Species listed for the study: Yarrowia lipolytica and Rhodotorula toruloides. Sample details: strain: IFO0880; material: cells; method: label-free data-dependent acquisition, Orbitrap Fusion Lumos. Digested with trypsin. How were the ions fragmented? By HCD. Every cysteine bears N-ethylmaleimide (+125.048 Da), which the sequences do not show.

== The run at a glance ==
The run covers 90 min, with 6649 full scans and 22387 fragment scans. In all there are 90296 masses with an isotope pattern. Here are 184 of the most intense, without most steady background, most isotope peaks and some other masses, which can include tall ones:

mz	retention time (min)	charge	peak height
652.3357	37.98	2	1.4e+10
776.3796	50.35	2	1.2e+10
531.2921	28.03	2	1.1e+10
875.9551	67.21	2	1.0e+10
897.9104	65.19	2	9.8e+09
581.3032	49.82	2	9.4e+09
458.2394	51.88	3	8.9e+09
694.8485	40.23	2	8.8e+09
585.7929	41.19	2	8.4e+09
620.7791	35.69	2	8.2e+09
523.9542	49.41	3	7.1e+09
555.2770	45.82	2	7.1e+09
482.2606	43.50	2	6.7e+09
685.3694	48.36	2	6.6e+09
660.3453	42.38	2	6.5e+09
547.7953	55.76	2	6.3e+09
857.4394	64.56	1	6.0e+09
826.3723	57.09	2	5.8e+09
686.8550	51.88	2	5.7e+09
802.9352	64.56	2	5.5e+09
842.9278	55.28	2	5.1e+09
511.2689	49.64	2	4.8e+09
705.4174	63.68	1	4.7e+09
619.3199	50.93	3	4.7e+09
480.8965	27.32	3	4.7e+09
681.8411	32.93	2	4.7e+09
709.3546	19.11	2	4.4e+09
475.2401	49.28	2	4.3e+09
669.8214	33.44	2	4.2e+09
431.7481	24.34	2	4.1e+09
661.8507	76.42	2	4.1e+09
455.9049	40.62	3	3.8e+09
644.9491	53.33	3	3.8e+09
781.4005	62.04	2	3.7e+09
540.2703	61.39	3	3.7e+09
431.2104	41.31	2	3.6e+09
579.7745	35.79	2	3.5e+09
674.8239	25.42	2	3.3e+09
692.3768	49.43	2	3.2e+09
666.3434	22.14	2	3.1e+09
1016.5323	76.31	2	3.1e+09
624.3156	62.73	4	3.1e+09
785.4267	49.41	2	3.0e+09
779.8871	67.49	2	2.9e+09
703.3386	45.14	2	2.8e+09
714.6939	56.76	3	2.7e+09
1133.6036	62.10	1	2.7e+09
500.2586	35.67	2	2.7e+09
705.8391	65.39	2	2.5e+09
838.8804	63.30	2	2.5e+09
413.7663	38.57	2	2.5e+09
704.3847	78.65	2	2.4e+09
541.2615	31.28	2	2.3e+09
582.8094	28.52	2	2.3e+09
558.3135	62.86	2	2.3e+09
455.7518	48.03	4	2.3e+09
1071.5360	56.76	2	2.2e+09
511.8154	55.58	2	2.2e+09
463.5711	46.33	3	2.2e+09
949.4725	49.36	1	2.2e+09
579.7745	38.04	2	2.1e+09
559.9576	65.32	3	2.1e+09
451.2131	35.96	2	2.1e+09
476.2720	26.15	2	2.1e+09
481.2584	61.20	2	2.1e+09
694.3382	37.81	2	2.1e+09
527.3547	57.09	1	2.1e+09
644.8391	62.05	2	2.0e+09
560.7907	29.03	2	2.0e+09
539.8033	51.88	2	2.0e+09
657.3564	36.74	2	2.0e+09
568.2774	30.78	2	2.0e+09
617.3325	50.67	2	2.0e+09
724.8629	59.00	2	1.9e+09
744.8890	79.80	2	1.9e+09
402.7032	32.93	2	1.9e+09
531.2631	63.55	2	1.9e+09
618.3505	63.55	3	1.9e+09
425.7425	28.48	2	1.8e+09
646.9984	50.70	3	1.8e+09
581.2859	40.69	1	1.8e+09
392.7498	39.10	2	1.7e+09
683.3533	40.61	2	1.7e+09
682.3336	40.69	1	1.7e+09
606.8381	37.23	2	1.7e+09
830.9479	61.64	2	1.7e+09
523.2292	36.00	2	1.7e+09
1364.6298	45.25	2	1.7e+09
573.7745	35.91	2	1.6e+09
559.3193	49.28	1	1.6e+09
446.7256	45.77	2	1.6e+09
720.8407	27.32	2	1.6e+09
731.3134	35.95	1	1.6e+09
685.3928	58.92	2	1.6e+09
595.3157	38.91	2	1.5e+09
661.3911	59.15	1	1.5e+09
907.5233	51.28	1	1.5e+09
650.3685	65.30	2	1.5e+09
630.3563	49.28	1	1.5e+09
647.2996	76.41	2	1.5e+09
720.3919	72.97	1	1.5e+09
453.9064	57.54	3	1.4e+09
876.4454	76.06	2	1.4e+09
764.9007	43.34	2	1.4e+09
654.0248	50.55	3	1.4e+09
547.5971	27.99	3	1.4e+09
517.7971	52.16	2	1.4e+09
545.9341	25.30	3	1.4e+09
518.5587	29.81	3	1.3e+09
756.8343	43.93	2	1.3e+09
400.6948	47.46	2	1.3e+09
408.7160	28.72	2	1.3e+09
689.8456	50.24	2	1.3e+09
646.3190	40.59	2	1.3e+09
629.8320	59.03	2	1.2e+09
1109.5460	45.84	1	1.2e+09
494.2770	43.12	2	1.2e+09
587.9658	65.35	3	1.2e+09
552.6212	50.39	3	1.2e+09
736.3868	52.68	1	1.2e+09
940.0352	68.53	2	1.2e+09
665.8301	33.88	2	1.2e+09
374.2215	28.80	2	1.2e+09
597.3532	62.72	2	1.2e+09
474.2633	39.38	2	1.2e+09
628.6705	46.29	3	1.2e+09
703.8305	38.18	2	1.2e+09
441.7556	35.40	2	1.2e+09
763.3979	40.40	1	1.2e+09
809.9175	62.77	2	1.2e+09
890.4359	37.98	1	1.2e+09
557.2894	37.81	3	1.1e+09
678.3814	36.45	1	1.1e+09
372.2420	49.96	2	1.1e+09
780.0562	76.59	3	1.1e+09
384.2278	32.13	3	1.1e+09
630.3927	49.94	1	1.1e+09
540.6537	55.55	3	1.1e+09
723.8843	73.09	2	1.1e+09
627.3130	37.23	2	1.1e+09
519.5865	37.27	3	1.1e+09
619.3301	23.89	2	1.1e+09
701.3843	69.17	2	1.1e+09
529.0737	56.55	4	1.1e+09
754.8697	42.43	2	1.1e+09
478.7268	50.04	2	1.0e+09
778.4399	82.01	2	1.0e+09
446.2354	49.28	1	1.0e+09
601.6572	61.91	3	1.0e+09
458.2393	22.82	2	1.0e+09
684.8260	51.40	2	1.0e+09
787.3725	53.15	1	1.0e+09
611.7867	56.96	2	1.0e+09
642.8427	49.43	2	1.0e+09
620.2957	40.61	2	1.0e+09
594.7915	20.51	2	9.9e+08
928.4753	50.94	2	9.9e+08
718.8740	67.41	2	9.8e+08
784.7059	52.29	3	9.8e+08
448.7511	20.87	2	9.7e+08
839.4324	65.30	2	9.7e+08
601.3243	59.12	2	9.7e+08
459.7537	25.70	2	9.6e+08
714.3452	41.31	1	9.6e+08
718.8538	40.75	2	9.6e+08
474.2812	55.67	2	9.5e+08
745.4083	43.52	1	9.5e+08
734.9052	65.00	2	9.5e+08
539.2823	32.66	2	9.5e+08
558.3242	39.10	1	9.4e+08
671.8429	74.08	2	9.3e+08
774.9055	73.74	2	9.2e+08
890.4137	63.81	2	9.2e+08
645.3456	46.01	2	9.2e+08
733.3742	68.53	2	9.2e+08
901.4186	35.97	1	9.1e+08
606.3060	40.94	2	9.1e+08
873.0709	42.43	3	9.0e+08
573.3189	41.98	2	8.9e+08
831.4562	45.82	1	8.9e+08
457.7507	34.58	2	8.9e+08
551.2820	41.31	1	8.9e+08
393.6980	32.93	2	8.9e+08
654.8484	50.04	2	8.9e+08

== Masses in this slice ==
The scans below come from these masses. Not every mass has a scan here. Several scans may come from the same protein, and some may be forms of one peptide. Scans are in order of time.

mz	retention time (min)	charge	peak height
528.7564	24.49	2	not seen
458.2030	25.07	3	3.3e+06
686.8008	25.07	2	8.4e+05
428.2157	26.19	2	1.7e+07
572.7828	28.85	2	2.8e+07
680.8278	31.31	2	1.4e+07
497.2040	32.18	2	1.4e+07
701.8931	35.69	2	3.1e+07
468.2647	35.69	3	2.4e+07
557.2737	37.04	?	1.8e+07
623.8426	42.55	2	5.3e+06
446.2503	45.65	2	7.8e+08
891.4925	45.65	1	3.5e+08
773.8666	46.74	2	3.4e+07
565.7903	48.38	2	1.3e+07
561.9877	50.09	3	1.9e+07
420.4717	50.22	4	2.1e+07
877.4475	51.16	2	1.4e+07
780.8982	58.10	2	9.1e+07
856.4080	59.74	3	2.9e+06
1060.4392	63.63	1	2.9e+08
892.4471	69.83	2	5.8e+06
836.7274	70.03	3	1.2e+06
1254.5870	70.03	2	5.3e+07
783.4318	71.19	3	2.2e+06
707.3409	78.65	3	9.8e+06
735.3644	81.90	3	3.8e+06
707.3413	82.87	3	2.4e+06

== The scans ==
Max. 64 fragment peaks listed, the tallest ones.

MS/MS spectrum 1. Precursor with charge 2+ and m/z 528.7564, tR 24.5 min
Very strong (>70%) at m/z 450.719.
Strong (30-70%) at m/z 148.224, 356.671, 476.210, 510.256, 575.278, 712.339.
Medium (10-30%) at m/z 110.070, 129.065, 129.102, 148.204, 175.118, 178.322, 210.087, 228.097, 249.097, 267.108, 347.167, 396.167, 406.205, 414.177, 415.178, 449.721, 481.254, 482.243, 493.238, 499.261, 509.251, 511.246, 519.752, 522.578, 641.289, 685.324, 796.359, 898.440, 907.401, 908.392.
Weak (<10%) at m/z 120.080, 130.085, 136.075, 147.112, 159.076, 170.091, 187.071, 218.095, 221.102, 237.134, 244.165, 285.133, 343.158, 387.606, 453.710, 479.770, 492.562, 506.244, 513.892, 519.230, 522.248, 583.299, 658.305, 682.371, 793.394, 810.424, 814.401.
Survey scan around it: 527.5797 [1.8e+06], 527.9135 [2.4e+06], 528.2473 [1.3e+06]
Interpretation: ASSVHVEGDR
Estimated probability: 99%
Fragment ions: 110.070: H immonium | 159.076: b2 | 175.118: y1 | 228.097: b3-H2O | 347.167: y3 | 356.671: y6^2+ | 406.205: y7^2+ | 449.721: y8^2+ | 476.210: y4 | 493.238: y9^2+ | 519.752: prec-H2O^2+ | 575.278: y5 | 712.339: y6 | 793.394: y7-H2O | 898.440: y8

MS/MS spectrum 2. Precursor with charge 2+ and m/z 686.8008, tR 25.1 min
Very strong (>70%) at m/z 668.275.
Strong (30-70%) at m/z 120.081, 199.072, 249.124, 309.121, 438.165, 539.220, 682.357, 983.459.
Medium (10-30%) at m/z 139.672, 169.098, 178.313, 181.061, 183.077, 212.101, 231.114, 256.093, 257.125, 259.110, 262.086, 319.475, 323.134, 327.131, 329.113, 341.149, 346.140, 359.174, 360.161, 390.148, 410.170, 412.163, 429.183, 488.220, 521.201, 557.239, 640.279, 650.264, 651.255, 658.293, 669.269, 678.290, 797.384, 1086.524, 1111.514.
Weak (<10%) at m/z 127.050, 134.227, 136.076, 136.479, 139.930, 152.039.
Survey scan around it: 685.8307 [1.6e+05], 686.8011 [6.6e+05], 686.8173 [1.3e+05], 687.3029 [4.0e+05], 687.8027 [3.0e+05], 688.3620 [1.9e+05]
Interpretation: NM[Oxidation]QWDPETAHK
Estimated probability: 90%
Fragment ions: 262.086: b2 | 390.148: b3 | 678.290: prec-NH3^2+ | 682.357: y6 | 797.384: y7 | 983.459: y8 | 1111.514: y9

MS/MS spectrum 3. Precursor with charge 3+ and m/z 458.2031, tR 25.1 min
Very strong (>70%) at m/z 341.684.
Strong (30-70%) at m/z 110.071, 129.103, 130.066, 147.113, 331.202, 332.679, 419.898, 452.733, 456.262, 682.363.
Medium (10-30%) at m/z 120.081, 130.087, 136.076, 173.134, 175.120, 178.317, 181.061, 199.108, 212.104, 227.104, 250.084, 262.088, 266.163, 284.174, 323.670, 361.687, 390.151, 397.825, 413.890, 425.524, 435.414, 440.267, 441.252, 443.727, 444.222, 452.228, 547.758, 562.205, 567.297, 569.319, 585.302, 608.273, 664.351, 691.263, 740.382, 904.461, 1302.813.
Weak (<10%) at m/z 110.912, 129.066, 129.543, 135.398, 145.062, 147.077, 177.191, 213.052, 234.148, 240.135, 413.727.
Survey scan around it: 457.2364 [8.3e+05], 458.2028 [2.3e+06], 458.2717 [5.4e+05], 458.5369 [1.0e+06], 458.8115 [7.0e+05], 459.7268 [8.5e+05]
The same neutral mass as scan 2, in a different charge state and at about the same time. The peaks in common include scan 2's b2, b3 and y6.
Interpretation: NM[Oxidation]QWDPETAHK
Estimated probability: 99%
Fragment ions: 110.071: H immonium | 129.103: y1-H2O | 130.087: y1-NH3 | 147.113: y1 | 199.108: internal-PE-CO | 227.104: internal-PE | 262.088: b2 | 266.163: y2-H2O | 284.174: y2 | 332.679: y6-H2O^2+ | 341.684: y6^2+ | 390.151: b3 | 456.262: y4 | 547.758: y9-NH3^2+ | 567.297: y5-H2O | 585.302: y5 | 664.351: y6-H2O | 682.363: y6 | 691.263: b5

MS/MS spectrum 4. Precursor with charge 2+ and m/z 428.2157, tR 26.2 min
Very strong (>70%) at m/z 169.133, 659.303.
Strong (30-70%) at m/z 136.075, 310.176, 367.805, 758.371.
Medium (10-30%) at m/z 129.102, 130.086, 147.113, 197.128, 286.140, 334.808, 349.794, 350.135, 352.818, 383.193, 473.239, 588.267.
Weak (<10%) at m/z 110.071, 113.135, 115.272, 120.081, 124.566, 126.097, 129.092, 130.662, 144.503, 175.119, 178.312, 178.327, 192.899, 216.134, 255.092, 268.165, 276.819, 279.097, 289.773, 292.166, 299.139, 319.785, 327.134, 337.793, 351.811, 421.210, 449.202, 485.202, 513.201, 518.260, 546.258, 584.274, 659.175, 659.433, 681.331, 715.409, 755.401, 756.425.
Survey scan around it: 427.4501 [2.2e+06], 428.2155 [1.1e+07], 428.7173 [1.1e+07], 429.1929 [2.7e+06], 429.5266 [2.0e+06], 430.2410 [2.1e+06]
Interpretation: PVADYYK
Estimated probability: 99%
Fragment ions: 129.102: y1-H2O | 130.086: y1-NH3 | 136.075: Y immonium | 147.113: y1 | 169.133: a2 | 197.128: b2 | 268.165: b3 | 279.097: internal-DY | 286.140: internal-VAD | 292.166: y2-H2O | 299.139: internal-YY-CO | 310.176: y2 | 327.134: internal-YY | 350.135: internal-ADY | 383.193: b4 | 449.202: internal-VADY | 473.239: y3 | 513.201: internal-ADYY | 518.260: a5 | 546.258: b5 | 588.267: y4 | 659.303: y5 | 758.371: y6

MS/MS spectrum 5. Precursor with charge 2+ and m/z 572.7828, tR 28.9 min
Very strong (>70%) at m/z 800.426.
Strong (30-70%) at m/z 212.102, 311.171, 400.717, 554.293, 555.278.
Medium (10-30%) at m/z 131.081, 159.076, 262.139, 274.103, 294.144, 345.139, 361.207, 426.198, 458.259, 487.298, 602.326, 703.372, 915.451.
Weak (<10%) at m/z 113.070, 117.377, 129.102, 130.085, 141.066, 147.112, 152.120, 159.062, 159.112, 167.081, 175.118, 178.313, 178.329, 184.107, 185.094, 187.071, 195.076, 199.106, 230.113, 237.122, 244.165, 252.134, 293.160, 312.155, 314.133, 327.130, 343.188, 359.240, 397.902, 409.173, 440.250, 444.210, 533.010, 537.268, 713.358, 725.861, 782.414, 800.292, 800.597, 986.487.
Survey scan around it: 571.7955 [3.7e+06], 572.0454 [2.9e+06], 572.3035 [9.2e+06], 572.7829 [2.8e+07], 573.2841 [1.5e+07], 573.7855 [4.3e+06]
Interpretation: ASADPTDGAALR
Estimated probability: 99%
Fragment ions: 131.081: a2 | 141.066: b2-H2O | 159.076: b2 | 175.118: y1 | 187.071: internal-AD | 199.106: internal-PT | 212.102: b3-H2O | 230.113: b3 | 274.103: internal-SAD | 314.133: internal-DPT | 327.130: b4-H2O | 343.188: y7-H2O^2+ | 345.139: b4 | 359.240: y3 | 400.717: y8^2+ | 487.298: y5 | 537.268: y11^2+ | 602.326: y6 | 703.372: y7 | 782.414: y8-H2O | 800.426: y8 | 915.451: y9 | 986.487: y10

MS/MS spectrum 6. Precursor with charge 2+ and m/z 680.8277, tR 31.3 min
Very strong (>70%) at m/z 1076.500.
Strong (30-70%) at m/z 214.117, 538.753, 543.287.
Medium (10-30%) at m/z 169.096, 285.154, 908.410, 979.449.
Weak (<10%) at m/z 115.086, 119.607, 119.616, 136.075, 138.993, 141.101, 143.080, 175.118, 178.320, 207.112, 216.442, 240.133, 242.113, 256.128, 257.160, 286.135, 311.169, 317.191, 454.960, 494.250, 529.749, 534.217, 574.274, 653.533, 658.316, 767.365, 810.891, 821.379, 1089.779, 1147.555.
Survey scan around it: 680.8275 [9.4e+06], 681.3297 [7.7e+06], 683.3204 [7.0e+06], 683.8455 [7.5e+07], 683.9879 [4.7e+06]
Interpretation: AAAAPASYDPEAAR
Estimated probability: 99%
Fragment ions: 115.086: a2 | 136.075: Y immonium | 141.101: internal-AP-CO | 143.080: b2 | 169.096: internal-AP | 175.118: y1 | 214.117: b3 | 240.133: internal-AAP | 256.128: internal-PAS | 257.160: a4 | 285.154: b4 | 311.169: internal-AAAP | 317.191: y3 | 529.749: y10-H2O^2+ | 534.217: internal-PASYD | 538.753: y10^2+ | 543.287: y5 | 574.274: y11^2+ | 658.316: y6 | 821.379: y7 | 908.410: y8 | 979.449: y9 | 1076.500: y10 | 1147.555: y11

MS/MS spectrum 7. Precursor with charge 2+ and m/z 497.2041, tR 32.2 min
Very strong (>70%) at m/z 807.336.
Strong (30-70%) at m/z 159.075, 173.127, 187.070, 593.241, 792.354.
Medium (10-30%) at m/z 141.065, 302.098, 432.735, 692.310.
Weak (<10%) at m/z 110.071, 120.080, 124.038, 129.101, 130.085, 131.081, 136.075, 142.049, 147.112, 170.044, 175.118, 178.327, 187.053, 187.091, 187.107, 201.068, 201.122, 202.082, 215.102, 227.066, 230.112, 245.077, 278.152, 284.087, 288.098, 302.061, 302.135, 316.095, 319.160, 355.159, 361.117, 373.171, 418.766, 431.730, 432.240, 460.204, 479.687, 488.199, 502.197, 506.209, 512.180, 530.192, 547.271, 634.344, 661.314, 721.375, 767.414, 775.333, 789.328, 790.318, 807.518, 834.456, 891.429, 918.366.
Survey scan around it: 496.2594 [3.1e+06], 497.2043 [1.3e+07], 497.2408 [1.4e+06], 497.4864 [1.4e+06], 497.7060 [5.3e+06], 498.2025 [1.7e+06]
Interpretation: GEDVSCMK
Estimated probability: 99%
Fragment ions: 129.101: y1-H2O | 130.085: y1-NH3 | 147.112: y1 | 159.075: a2 | 187.070: b2 | 187.107: internal-VS | 215.102: internal-DV | 227.066: internal-ED-H2O | 245.077: internal-ED | 278.152: y2 | 284.087: b3-H2O | 288.098: internal-SC-CO | 302.098: b3 | 302.135: internal-DVS | 316.095: internal-SC | 460.204: a5 | 488.199: b5 | 506.209: y3 | 530.192: internal-DVSC | 593.241: y4 | 692.310: y5 | 789.328: y6-H2O | 807.336: y6 | 918.366: y7-H2O

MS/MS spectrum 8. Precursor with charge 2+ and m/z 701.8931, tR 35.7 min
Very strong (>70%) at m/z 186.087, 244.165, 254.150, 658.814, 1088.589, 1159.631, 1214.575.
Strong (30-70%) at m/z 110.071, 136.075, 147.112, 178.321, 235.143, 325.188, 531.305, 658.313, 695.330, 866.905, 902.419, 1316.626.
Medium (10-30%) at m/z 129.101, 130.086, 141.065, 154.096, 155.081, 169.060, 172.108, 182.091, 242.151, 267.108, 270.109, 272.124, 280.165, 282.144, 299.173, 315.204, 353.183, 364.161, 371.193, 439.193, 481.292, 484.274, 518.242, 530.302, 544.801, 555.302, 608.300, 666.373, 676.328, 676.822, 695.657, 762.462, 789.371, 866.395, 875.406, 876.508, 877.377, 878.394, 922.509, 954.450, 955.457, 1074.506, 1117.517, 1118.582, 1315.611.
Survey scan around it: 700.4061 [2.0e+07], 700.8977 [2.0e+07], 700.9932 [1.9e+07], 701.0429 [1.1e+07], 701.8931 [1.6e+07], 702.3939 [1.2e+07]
Interpretation: RQPVPALGGPDAPK
Estimated probability: 90%
Fragment ions: 129.101: y1-H2O | 130.086: y1-NH3 | 147.112: y1 | 242.151: internal-ALG | 244.165: y2 | 270.109: internal-GPD | 299.173: internal-ALGG | 315.204: y3 | 325.188: internal-QPV | 481.292: b4 | 544.801: b11^2+ | 762.462: b7 | 876.508: b9 | 922.509: y10 | 1088.589: b11 | 1159.631: b12

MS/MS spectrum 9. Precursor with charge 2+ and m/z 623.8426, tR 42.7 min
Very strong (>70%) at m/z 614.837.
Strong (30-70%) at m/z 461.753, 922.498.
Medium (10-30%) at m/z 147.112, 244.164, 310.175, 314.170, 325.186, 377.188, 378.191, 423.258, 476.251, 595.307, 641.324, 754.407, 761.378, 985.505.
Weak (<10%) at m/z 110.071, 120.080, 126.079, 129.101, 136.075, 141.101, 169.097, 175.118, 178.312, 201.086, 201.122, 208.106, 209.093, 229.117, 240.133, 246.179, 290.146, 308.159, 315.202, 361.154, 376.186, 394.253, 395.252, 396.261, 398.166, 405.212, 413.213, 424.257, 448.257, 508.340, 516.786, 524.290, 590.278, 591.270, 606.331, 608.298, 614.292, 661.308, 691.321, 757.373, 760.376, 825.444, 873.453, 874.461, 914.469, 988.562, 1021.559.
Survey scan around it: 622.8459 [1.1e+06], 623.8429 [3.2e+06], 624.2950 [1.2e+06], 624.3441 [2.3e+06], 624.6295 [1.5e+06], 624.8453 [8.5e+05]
Relative to scan 8, this peptide measures about 156.10 Da lighter. The peaks in common include that scan's y1, y2, y3 and y10. Shifted by that mass: scan 8's b4 to 325.186 (b3 here).
Interpretation: QPVPALGGPDAPK
Estimated probability: 99%
Fragment ions: 129.101: y1-H2O | 141.101: internal-PA-CO | 147.112: y1 | 169.097: internal-PA | 208.106: b2-H2O | 209.093: b2-NH3 | 244.164: y2 | 308.159: b3-NH3 | 315.202: y3 | 325.186: b3 | 405.212: b4-NH3 | 461.753: y10^2+ | 476.251: b5-NH3 | 614.837: prec-H2O^2+ | 641.324: y7 | 754.407: y8 | 825.444: y9 | 914.469: b10-H2O | 922.498: y10 | 985.505: b11-H2O | 1021.559: y11

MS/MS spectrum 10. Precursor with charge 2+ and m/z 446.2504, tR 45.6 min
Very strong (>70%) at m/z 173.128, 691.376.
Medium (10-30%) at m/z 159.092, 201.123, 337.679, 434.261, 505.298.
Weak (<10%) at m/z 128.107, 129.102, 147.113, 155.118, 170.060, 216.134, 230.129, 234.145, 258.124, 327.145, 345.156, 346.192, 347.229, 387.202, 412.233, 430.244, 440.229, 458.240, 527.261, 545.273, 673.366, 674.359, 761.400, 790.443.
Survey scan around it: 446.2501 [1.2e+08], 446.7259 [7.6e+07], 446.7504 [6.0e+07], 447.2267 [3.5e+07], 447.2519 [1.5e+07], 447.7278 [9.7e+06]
Interpretation: TVWASLSK
Estimated probability: 99%
Fragment ions: 129.102: y1-H2O | 147.113: y1 | 159.092: W immonium | 173.128: a2 | 201.123: b2 | 216.134: y2-H2O | 230.129: internal-WA-CO | 234.145: y2 | 258.124: internal-WA | 327.145: internal-WAS-H2O | 337.679: y6-NH3^2+ | 345.156: internal-WAS | 346.192: y6^2+ | 347.229: y3 | 387.202: b3 | 430.244: a4 | 434.261: y4 | 440.229: b4-H2O | 458.240: b4 | 505.298: y5 | 527.261: b5-H2O | 545.273: b5 | 673.366: y6-H2O | 691.376: y6 | 790.443: y7

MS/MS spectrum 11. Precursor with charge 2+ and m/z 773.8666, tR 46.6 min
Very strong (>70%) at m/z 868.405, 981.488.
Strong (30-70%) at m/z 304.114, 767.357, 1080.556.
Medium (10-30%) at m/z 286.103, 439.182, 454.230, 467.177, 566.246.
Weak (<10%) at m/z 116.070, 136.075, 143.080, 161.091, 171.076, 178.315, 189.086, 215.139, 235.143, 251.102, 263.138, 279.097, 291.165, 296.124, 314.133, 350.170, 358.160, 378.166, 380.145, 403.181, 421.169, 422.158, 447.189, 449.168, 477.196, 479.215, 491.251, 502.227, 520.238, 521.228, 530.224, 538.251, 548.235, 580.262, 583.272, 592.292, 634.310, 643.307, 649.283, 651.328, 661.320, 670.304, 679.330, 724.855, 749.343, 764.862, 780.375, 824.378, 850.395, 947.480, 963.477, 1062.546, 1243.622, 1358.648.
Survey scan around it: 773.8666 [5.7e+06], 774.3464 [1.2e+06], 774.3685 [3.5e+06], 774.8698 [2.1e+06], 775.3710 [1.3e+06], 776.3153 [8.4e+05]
Interpretation: STDYVITPSEYGSK
Estimated probability: 99%
Fragment ions: 136.075: Y immonium | 161.091: a2 | 171.076: b2-H2O | 189.086: b2 | 215.139: internal-IT | 235.143: internal-YV-CO | 251.102: internal-DY-CO | 263.138: internal-YV | 279.097: internal-DY | 286.103: b3-H2O | 291.165: y3 | 296.124: internal-PSE-H2O | 304.114: b3 | 314.133: internal-PSE | 378.166: internal-DYV | 380.145: internal-TDY | 439.182: a4 | 449.168: b4-H2O | 454.230: y4 | 467.177: b4 | 477.196: internal-PSEY | 479.215: internal-TDYV | 491.251: y9^2+ | 538.251: a5 | 548.235: b5-H2O | 566.246: b5 | 583.272: y5 | 661.320: b6-H2O | 670.304: y6 | 679.330: b6 | 749.343: y7-H2O | 764.862: prec-H2O^2+ | 767.357: y7 | 780.375: b7 | 850.395: y8-H2O | 868.405: y8 | 963.477: y9-H2O | 981.488: y9 | 1062.546: y10-H2O | 1080.556: y10 | 1243.622: y11 | 1358.648: y12

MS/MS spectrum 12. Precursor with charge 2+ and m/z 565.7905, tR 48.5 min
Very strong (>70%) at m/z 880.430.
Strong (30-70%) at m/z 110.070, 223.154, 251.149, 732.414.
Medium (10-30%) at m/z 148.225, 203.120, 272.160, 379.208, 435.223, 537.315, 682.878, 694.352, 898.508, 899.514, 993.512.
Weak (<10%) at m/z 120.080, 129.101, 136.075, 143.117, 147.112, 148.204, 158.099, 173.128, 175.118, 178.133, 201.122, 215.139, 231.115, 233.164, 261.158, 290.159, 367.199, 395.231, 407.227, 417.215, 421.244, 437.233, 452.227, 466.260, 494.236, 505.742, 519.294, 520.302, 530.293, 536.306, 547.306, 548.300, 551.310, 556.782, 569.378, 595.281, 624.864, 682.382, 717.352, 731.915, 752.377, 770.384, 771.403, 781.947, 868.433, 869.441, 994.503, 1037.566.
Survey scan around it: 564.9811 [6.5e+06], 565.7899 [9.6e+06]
Interpretation: HIWVTDGFR
Estimated probability: 99%
Fragment ions: 110.070: H immonium | 120.080: F immonium | 173.128: internal-VT-CO | 175.118: y1 | 201.122: internal-VT | 223.154: a2 | 251.149: b2 | 379.208: y3 | 437.233: b3 | 494.236: y4 | 556.782: prec-H2O^2+ | 595.281: y5 | 694.352: y6 | 752.377: b6 | 880.430: y7 | 993.512: y8

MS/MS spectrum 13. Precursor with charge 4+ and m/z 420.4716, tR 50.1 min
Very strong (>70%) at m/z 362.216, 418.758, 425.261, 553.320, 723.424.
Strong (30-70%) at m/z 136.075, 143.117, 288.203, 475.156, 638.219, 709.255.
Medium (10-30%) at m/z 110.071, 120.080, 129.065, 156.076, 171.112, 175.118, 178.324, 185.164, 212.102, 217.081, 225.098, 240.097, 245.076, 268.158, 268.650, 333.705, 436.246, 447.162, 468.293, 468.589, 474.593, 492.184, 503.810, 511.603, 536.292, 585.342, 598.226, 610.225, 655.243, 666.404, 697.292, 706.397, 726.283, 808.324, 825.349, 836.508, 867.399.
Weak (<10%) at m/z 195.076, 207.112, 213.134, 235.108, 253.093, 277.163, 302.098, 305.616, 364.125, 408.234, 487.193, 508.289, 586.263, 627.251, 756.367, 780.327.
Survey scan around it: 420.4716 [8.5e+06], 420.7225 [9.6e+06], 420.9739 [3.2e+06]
Interpretation: EQDHYAVLGLQHLR
Estimated probability: 99%
Fragment ions: 110.071: H immonium | 136.075: Y immonium | 143.117: internal-AV-CO | 171.112: internal-AV | 175.118: y1 | 207.112: internal-YA-CO | 213.134: y3^2+ | 225.098: internal-DH-CO | 235.108: internal-YA | 240.097: b2-H2O | 253.093: internal-DH | 268.650: y4-NH3^2+ | 277.163: y4^2+ | 288.203: y2 | 333.705: y5^2+ | 362.216: y6^2+ | 408.234: y3-NH3 | 418.758: y7^2+ | 425.261: y3 | 436.246: y11^3+ | 468.293: y8^2+ | 474.593: y12^3+ | 487.193: internal-DHYA | 492.184: b4-H2O | 503.810: y9^2+ | 536.292: y4-NH3 | 553.320: y4 | 585.342: y10^2+ | 655.243: b5-H2O | 666.404: y5 | 706.397: y6-NH3 | 723.424: y6 | 726.283: b6-H2O | 825.349: b7-H2O | 836.508: y7

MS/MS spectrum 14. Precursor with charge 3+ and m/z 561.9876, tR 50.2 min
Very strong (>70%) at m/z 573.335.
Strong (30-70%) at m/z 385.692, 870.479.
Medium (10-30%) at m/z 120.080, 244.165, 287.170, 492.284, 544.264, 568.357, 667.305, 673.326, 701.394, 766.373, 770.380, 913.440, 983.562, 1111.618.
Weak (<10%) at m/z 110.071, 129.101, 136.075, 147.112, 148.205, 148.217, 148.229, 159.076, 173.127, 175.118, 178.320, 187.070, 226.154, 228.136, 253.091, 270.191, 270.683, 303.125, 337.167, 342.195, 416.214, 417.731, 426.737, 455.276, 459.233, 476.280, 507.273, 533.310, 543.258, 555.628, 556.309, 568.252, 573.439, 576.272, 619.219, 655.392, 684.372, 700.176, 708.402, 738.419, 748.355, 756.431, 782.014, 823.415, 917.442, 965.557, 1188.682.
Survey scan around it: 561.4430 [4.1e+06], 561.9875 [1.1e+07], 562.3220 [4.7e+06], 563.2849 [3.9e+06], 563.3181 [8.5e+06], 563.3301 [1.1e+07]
Interpretation: RLQGISTNLQPSLTR
Estimated probability: 99%
Fragment ions: 175.118: y1 | 228.136: b4^2+ | 270.191: b2 | 287.170: y5^2+ | 342.195: y6-H2O^2+ | 416.214: internal-ISTN | 426.737: b8-H2O^2+ | 455.276: b4 | 476.280: y4 | 492.284: b9^2+ | 556.309: b10^2+ | 568.357: b5 | 573.335: y5 | 655.392: b6 | 684.372: y6-NH3 | 701.394: y6 | 738.419: b7-H2O | 756.431: b7 | 870.479: b8 | 965.557: b9-H2O | 983.562: b9 | 1111.618: b10
Probably co-isolated: DHSVEVVFPPSEQGR (3+), giving 253.091: b2 | 576.272: y5 | 667.305: b6 | 673.326: y6 | 766.373: b7 | 770.380: y7 | 913.440: b8 | 917.442: y8

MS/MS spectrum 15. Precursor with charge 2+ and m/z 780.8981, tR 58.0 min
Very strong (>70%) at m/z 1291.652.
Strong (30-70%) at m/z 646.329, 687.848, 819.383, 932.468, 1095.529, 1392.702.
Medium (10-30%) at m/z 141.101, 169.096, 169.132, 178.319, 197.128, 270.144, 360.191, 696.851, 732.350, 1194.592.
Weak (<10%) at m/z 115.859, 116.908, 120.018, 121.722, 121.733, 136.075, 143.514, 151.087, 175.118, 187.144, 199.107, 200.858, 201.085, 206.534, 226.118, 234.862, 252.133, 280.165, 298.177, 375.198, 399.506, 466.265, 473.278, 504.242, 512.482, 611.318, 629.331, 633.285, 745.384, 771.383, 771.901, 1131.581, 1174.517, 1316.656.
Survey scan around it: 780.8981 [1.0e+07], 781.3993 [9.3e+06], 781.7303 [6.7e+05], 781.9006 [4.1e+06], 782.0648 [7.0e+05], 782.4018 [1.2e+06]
Interpretation: APTPVYLSVEEAER
Estimated probability: 99%
Fragment ions: 136.075: Y immonium | 141.101: a2 | 151.087: b2-H2O | 169.096: b2 | 169.132: internal-PV-CO | 175.118: y1 | 197.128: internal-PV | 199.107: internal-PT | 201.085: internal-EA | 252.133: b3-H2O | 270.144: b3 | 280.165: internal-TPV-H2O | 298.177: internal-TPV | 360.191: internal-PVY | 375.198: y3 | 466.265: b5 | 473.278: internal-PVYL | 504.242: y4 | 611.318: b6-H2O | 629.331: b6 | 633.285: y5 | 646.329: y11^2+ | 687.848: y12-H2O^2+ | 696.851: y12^2+ | 732.350: y6 | 745.384: y13^2+ | 819.383: y7 | 932.468: y8 | 1095.529: y9 | 1194.592: y10 | 1291.652: y11 | 1392.702: y12

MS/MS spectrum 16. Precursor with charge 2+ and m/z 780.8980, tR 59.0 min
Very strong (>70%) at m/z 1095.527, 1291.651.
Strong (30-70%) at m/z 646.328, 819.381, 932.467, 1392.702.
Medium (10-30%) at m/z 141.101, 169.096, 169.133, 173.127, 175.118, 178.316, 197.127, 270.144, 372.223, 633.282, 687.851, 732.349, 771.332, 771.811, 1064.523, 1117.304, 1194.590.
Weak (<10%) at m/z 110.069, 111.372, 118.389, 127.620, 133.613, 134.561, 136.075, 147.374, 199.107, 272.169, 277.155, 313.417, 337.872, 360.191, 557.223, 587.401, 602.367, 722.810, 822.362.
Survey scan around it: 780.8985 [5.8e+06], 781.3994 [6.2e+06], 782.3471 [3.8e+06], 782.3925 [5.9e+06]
Same precursor as scan 15. Recurring here: scan 15's y6, y7, y8, y9, y10, y11, y11^2+ and y12.
Interpretation: APTPVYLSVEEAER
Estimated probability: 99%
Fragment ions: 136.075: Y immonium | 141.101: a2 | 169.096: b2 | 169.133: internal-PV-CO | 175.118: y1 | 197.127: internal-PV | 199.107: internal-PT | 270.144: b3 | 277.155: internal-YL | 360.191: internal-PVY | 633.282: y5 | 646.328: y11^2+ | 687.851: y12-H2O^2+ | 732.349: y6 | 819.381: y7 | 932.467: y8 | 1095.527: y9 | 1194.590: y10 | 1291.651: y11 | 1392.702: y12

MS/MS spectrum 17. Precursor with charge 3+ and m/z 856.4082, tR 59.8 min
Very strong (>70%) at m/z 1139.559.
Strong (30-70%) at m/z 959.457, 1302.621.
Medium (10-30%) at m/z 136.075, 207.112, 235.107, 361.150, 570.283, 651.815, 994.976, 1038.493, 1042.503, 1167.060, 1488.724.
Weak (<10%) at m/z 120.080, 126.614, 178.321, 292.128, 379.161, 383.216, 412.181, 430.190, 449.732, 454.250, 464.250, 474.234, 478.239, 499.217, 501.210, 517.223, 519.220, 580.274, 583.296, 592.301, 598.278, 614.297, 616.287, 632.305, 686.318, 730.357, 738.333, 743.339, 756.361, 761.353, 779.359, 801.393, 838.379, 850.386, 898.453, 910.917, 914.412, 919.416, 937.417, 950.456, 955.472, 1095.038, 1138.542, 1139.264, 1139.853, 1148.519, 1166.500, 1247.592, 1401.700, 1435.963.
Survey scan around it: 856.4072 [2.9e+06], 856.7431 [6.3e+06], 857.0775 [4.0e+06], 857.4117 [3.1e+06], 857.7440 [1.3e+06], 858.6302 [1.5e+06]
Interpretation: SFGSISAPSSSASVYPSGPAFEAHAR
Estimated probability: 99%
Fragment ions: 120.080: F immonium | 136.075: Y immonium | 207.112: a2 | 235.107: b2 | 292.128: b3 | 361.150: b4-H2O | 379.161: b4 | 383.216: y3 | 430.190: internal-PSSSA | 449.732: y8^2+ | 454.250: y4 | 474.234: b5-H2O | 478.239: y9^2+ | 517.223: internal-PSSSAS | 570.283: y11^2+ | 583.296: y5 | 632.305: b7-H2O | 651.815: y12^2+ | 730.357: y6 | 801.393: y7 | 898.453: y8 | 910.917: y18^2+ | 950.456: y19-H2O^2+ | 955.472: y9 | 959.457: y19^2+ | 994.976: y20^2+ | 1038.493: y21^2+ | 1042.503: y10 | 1095.038: y22^2+ | 1138.542: y23^2+ | 1139.559: y11 | 1148.519: b13-H2O | 1167.060: y24^2+ | 1247.592: b14-H2O | 1302.621: y12 | 1401.700: y13 | 1488.724: y14

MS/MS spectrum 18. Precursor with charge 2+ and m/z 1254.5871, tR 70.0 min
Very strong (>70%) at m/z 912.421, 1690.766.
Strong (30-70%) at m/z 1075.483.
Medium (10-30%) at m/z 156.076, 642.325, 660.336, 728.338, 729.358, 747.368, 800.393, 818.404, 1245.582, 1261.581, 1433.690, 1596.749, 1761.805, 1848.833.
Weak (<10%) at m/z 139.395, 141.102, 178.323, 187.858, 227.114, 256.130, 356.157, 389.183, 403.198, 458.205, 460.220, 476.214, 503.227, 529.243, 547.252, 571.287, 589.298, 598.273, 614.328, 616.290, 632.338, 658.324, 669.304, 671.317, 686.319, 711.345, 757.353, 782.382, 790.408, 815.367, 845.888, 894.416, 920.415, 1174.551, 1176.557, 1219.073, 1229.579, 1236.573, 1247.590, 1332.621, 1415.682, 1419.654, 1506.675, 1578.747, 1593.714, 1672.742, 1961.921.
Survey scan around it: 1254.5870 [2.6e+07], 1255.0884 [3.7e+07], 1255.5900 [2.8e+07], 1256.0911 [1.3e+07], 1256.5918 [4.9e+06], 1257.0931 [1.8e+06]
Interpretation: APSFGSISAPSSSASVYPSGPAFEAH
Estimated probability: 99%
Fragment ions: 141.102: a2 | 156.076: y1 | 227.114: y2 | 256.130: b3 | 356.157: y3 | 389.183: internal-PSFG | 403.198: b4 | 460.220: b5 | 476.214: internal-PSFGS | 503.227: y4 | 529.243: b6-H2O | 547.252: b6 | 589.298: internal-PSFGSI | 632.338: a7 | 642.325: b7-H2O | 660.336: b7 | 671.317: y6 | 728.338: y7 | 729.358: b8-H2O | 747.368: b8 | 790.408: a9 | 800.393: b9-H2O | 815.367: y8 | 818.404: b9 | 845.888: y17^2+ | 894.416: y9-H2O | 912.421: y9 | 1075.483: y10 | 1174.551: y11 | 1176.557: b13 | 1219.073: y25^2+ | 1229.579: b14-H2O | 1245.582: prec-H2O^2+ | 1247.590: b14 | 1261.581: y12 | 1332.621: y13 | 1415.682: b16-H2O | 1419.654: y14 | 1433.690: b16 | 1506.675: y15 | 1578.747: b17-H2O | 1593.714: y16 | 1596.749: b17 | 1672.742: y17-H2O | 1690.766: y17 | 1761.805: y18 | 1848.833: y19 | 1961.921: y20

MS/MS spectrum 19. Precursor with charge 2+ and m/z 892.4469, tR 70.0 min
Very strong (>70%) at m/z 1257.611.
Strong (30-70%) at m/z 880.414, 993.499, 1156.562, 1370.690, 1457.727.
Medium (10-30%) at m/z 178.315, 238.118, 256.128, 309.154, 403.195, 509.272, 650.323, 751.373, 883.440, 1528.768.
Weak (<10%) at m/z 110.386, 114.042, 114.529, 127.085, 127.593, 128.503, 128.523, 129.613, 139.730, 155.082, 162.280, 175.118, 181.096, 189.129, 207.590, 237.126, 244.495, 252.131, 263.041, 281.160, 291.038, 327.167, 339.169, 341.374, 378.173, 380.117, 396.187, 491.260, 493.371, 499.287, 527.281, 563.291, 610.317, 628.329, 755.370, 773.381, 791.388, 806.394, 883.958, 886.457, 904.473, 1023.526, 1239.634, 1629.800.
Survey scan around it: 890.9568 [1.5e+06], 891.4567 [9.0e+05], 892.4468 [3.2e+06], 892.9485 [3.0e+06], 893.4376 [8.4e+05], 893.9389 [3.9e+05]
Interpretation: GPTASLTYIETSTWTR
Estimated probability: 99%
Fragment ions: 127.085: a2 | 155.082: b2 | 175.118: y1 | 238.118: b3-H2O | 256.128: b3 | 309.154: b4-H2O | 327.167: b4 | 396.187: b5-H2O | 499.287: a6 | 509.272: b6-H2O | 527.281: b6 | 563.291: y4 | 610.317: b7-H2O | 628.329: b7 | 650.323: y5 | 751.373: y6 | 773.381: b8-H2O | 791.388: b8 | 806.394: y14-H2O^2+ | 880.414: y7 | 883.440: prec-H2O^2+ | 886.457: b9-H2O | 904.473: b9 | 993.499: y8 | 1156.562: y9 | 1257.611: y10 | 1370.690: y11 | 1457.727: y12 | 1528.768: y13 | 1629.800: y14

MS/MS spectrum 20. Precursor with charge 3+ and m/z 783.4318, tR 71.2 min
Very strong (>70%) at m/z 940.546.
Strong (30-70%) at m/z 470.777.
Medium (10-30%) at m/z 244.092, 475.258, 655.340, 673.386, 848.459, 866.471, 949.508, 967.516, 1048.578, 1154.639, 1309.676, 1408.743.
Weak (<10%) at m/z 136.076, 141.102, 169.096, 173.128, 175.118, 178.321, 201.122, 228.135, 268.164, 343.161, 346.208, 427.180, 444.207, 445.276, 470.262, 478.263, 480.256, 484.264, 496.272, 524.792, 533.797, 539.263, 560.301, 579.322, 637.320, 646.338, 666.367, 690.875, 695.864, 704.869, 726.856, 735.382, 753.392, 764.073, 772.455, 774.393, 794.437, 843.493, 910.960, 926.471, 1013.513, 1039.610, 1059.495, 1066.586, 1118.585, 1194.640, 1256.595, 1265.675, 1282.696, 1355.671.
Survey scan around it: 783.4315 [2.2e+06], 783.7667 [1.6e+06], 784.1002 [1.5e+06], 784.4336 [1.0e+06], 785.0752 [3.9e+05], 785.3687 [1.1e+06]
Interpretation: TLHQVSSITVQDVPAVIDVAQK
Estimated probability: 99%
Fragment ions: 141.102: internal-PA-CO | 169.096: internal-PA | 173.128: internal-SI-CO | 201.122: internal-SI | 228.135: internal-QV | 244.092: internal-QD | 268.164: internal-VPA | 343.161: internal-VQD | 346.208: y3 | 444.207: internal-TVQD | 445.276: y4 | 470.777: y9^2+ | 475.258: b9-H2O^2+ | 480.256: b4 | 484.264: b9^2+ | 496.272: internal-PAVID | 524.792: b10-H2O^2+ | 533.797: b10^2+ | 560.301: y5 | 579.322: b5 | 646.338: b12-H2O^2+ | 655.340: b12^2+ | 666.367: y19^3+ | 673.386: y6 | 695.864: b13-H2O^2+ | 704.869: b13^2+ | 735.382: b7-H2O | 753.392: b7 | 772.455: y7 | 843.493: y8 | 848.459: b8-H2O | 866.471: b8 | 940.546: y9 | 949.508: b9-H2O | 967.516: b9 | 1039.610: y10 | 1048.578: b10-H2O | 1066.586: b10 | 1154.639: y11 | 1194.640: b11 | 1265.675: y12-NH3 | 1282.696: y12 | 1309.676: b12 | 1408.743: b13

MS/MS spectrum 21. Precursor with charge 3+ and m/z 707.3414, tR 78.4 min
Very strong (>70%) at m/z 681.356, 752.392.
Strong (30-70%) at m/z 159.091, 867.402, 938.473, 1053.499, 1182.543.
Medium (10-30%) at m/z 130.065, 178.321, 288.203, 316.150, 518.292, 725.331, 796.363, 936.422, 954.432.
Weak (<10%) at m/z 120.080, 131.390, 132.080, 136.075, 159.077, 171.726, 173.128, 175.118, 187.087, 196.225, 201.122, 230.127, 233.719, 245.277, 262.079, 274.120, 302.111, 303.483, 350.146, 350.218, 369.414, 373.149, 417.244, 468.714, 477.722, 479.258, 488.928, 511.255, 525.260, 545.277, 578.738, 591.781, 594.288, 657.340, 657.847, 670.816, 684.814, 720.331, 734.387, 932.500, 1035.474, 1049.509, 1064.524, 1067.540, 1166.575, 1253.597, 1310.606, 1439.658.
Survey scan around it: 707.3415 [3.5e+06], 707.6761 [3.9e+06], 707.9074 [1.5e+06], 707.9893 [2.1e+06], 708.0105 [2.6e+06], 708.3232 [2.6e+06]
Interpretation: VLHEDMAASLDWAYTEIR
Estimated probability: 99%
Fragment ions: 136.075: Y immonium | 159.077: internal-AS | 159.091: W immonium | 173.128: internal-SL-CO | 175.118: y1 | 201.122: internal-SL | 274.120: internal-MAA | 288.203: y2 | 302.111: internal-DW | 316.150: internal-SLD | 350.218: b3 | 373.149: internal-DWA | 417.244: y3 | 468.714: b9-H2O^2+ | 477.722: b9^2+ | 479.258: b4 | 518.292: y4 | 525.260: b10-H2O^2+ | 591.781: b11^2+ | 594.288: b5 | 681.356: y5 | 684.814: b12^2+ | 720.331: b13^2+ | 725.331: b6 | 734.387: y6-H2O | 752.392: y6 | 796.363: b7 | 867.402: b8 | 936.422: b9-H2O | 938.473: y7 | 954.432: b9 | 1049.509: b10-H2O | 1053.499: y8 | 1166.575: y9 | 1182.543: b11 | 1439.658: b13

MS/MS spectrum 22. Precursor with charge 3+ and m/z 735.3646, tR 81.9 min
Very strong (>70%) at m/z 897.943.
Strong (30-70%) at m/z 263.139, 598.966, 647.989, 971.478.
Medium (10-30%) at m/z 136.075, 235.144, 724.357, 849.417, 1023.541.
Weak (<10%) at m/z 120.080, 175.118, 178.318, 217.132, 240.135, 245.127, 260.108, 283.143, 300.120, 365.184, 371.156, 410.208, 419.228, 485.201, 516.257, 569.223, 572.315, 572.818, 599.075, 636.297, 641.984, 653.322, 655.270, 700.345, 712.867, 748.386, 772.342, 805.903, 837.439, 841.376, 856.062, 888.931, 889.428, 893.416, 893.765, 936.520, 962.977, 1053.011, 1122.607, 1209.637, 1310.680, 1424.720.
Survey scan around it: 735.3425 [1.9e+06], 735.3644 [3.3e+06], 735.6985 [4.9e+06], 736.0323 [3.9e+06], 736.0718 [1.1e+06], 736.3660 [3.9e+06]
Interpretation: VYFPSDANTSVSVIAHCLR
Estimated probability: 99%
Fragment ions: 120.080: F immonium | 136.075: Y immonium | 175.118: y1 | 235.144: a2 | 245.127: b2-H2O | 263.139: b2 | 300.120: internal-PSD | 371.156: internal-PSDA | 410.208: b3 | 419.228: y6^2+ | 485.201: internal-PSDAN | 516.257: y3 | 598.966: y16^3+ | 636.297: y4-NH3 | 647.989: y17^3+ | 653.322: y4 | 712.867: y12^2+ | 724.357: y5 | 748.386: y13^2+ | 805.903: y14^2+ | 837.439: y6 | 849.417: y15^2+ | 888.931: y16-H2O^2+ | 889.428: y16-NH3^2+ | 897.943: y16^2+ | 936.520: y7 | 962.977: y17-NH3^2+ | 971.478: y17^2+ | 1023.541: y8 | 1053.011: y18^2+ | 1122.607: y9 | 1209.637: y10 | 1310.680: y11 | 1424.720: y12

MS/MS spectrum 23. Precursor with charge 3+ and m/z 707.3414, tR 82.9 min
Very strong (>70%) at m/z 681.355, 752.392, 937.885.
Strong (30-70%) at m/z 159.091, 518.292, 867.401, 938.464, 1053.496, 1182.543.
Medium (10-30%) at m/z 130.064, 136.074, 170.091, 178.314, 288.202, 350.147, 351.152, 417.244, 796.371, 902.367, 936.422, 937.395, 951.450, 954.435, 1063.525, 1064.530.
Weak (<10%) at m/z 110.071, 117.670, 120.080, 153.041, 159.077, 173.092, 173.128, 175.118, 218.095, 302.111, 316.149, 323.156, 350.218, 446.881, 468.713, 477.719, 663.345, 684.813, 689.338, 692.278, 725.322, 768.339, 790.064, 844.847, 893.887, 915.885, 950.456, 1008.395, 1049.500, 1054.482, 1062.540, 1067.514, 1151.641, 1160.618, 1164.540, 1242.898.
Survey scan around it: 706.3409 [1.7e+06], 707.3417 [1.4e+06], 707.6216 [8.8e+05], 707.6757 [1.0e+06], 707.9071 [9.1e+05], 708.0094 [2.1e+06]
Same precursor as scan 21, but 5 min later. Shared peaks include that scan's y1, y2, y3, y4, y5, y6, y7 and y8.
Interpretation: VLHEDMAASLDWAYTEIR
Estimated probability: 99%
Fragment ions: 110.071: H immonium | 136.074: Y immonium | 159.077: internal-AS | 159.091: W immonium | 175.118: y1 | 288.202: y2 | 302.111: internal-DW | 316.149: internal-SLD | 350.218: b3 | 417.244: y3 | 468.713: b9-H2O^2+ | 477.719: b9^2+ | 518.292: y4 | 663.345: y5-H2O | 681.355: y5 | 684.813: b12^2+ | 689.338: y12-H2O^2+ | 725.322: b6 | 752.392: y6 | 796.371: b7 | 867.401: b8 | 936.422: b9-H2O | 938.464: y7 | 954.435: b9 | 1049.500: b10-H2O | 1053.496: y8 | 1067.514: b10 | 1164.540: b11-H2O | 1182.543: b11

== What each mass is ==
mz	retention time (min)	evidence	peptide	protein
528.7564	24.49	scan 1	ASSVHVEGDR	BY PROTMAP: gi|647395139|emb|CDR36340.1| RHTO0S02e00650g1_1 [Rhodosporidium toruloides] (A0A0K3CR44)
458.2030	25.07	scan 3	NM[Oxidation]QWDPETAHK	BY PROTMAP: gi|647398297|emb|CDR42071.1| RHTO0S06e09450g1_1 [Rhodosporidium toruloides] (A0A0K3CBI4)
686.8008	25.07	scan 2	NM[Oxidation]QWDPETAHK	BY PROTMAP: gi|647398297|emb|CDR42071.1| RHTO0S06e09450g1_1 [Rhodosporidium toruloides] (A0A0K3CBI4)
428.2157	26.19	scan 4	PVADYYK	Adenylate kinase (A0A0K3CHK1)
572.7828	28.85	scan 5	ASADPTDGAALR	Aldehyde dehydrogenase (A0A0K3C834)
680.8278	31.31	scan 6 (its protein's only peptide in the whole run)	AAAAPASYDPEAAR	Ribosomal RNA-processing protein 7 C-terminal domain-containing protein (A0A0K3CVS7) (rests on one peptide)
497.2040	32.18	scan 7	GEDVSCMK	BY PROTMAP: gi|647398297|emb|CDR42071.1| RHTO0S06e09450g1_1 [Rhodosporidium toruloides] (A0A0K3CBI4)
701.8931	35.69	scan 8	RQPVPALGGPDAPK	Putative Zuotin (A0A0K3CP08)
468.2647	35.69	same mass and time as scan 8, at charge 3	RQPVPALGGPDAPK	Putative Zuotin (A0A0K3CP08)
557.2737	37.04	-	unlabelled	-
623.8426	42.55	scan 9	QPVPALGGPDAPK	Putative Zuotin (A0A0K3CP08)
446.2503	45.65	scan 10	TVWASLSK	Adenylate kinase (A0A0K3CHK1)
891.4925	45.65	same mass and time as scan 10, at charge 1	TVWASLSK	Adenylate kinase (A0A0K3CHK1)
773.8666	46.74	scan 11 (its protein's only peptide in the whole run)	STDYVITPSEYGSK	BY PROTMAP: gi|472586802|gb|EMS24321.1| BRCT domain protein Brc1 [Rhodosporidium toruloides NP11] gi|647398214|emb|CDR41900.1| RHTO0S06e07624g1_1 [Rhodosporidium toruloides] (A0A0K3CBA2) (rests on one peptide)
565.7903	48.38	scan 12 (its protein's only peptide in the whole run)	HIWVTDGFR	BY PROTMAP: gi|472585697|gb|EMS23248.1| mitochondrial NAD+ transporter [Rhodosporidium toruloides NP11] gi|647400616|emb|CDR46254.1| RHTO0S12e02102g1_1 [Rhodosporidium toruloides] (A0A0K3CP83) (rests on one peptide)
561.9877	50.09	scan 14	RLQGISTNLQPSLTR	BY PROTMAP: gi|647395139|emb|CDR36340.1| RHTO0S02e00650g1_1 [Rhodosporidium toruloides] (A0A0K3CR44)
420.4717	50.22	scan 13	EQDHYAVLGLQHLR	Putative Zuotin (A0A0K3CP08)
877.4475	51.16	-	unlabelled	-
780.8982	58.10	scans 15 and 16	APTPVYLSVEEAER	BY PROTMAP: gi|647398297|emb|CDR42071.1| RHTO0S06e09450g1_1 [Rhodosporidium toruloides] (A0A0K3CBI4)
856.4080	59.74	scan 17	SFGSISAPSSSASVYPSGPAFEAHAR	Putative Zuotin (A0A0K3CP08)
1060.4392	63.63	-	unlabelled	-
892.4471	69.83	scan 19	GPTASLTYIETSTWTR	BY PROTMAP: gi|647398297|emb|CDR42071.1| RHTO0S06e09450g1_1 [Rhodosporidium toruloides] (A0A0K3CBI4)
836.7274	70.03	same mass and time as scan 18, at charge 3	APSFGSISAPSSSASVYPSGPAFEAH	Putative Zuotin (A0A0K3CP08)
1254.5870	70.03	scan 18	APSFGSISAPSSSASVYPSGPAFEAH	Putative Zuotin (A0A0K3CP08)
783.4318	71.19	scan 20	TLHQVSSITVQDVPAVIDVAQK	Aldehyde dehydrogenase (A0A0K3C834)
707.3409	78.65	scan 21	VLHEDMAASLDWAYTEIR	BY PROTMAP: gi|647398297|emb|CDR42071.1| RHTO0S06e09450g1_1 [Rhodosporidium toruloides] (A0A0K3CBI4)
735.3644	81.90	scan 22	VYFPSDANTSVSVIAHCLR	BY PROTMAP: gi|647398297|emb|CDR42071.1| RHTO0S06e09450g1_1 [Rhodosporidium toruloides] (A0A0K3CBI4)
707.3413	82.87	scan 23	VLHEDMAASLDWAYTEIR	BY PROTMAP: gi|647398297|emb|CDR42071.1| RHTO0S06e09450g1_1 [Rhodosporidium toruloides] (A0A0K3CBI4)

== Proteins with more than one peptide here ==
- Scans 1 and 14: 2 peptides of BY PROTMAP: gi|647395139|emb|CDR36340.1| RHTO0S02e00650g1_1 [Rhodosporidium toruloides] (FGENESH: predicted gene_17.187, A0A0K3CR44). These scans cover residues 542-556 and 675-684 of its 701 residues.
- Scans 2, 3, 7, 15, 16, 19, 21, 22 and 23: 6 peptides of BY PROTMAP: gi|647398297|emb|CDR42071.1| RHTO0S06e09450g1_1 [Rhodosporidium toruloides] (FGENESH: predicted gene_3.560, A0A0K3CBI4). These scans cover residues 296-313, 445-452, 492-502, 562-577, 608-626 and 639-652 of its 866 residues.
- Scans 4 and 10: 2 peptides of Adenylate kinase (FGENESH: predicted gene_7.363, A0A0K3CHK1). These scans cover residues 854-860 and 876-883 of its 891 residues.
- Scans 5 and 20: 2 peptides of Aldehyde dehydrogenase (FGENESH: predicted gene_3.181, A0A0K3C834). These scans cover residues 44-65 and 325-336 of its 497 residues.
- Scans 8, 9, 13, 17 and 18: 5 peptides of Putative Zuotin (FGENESH: predicted gene_12.236, A0A0K3CP08). These scans cover residues 22-49, 104-117 and 212-225 of its 458 residues.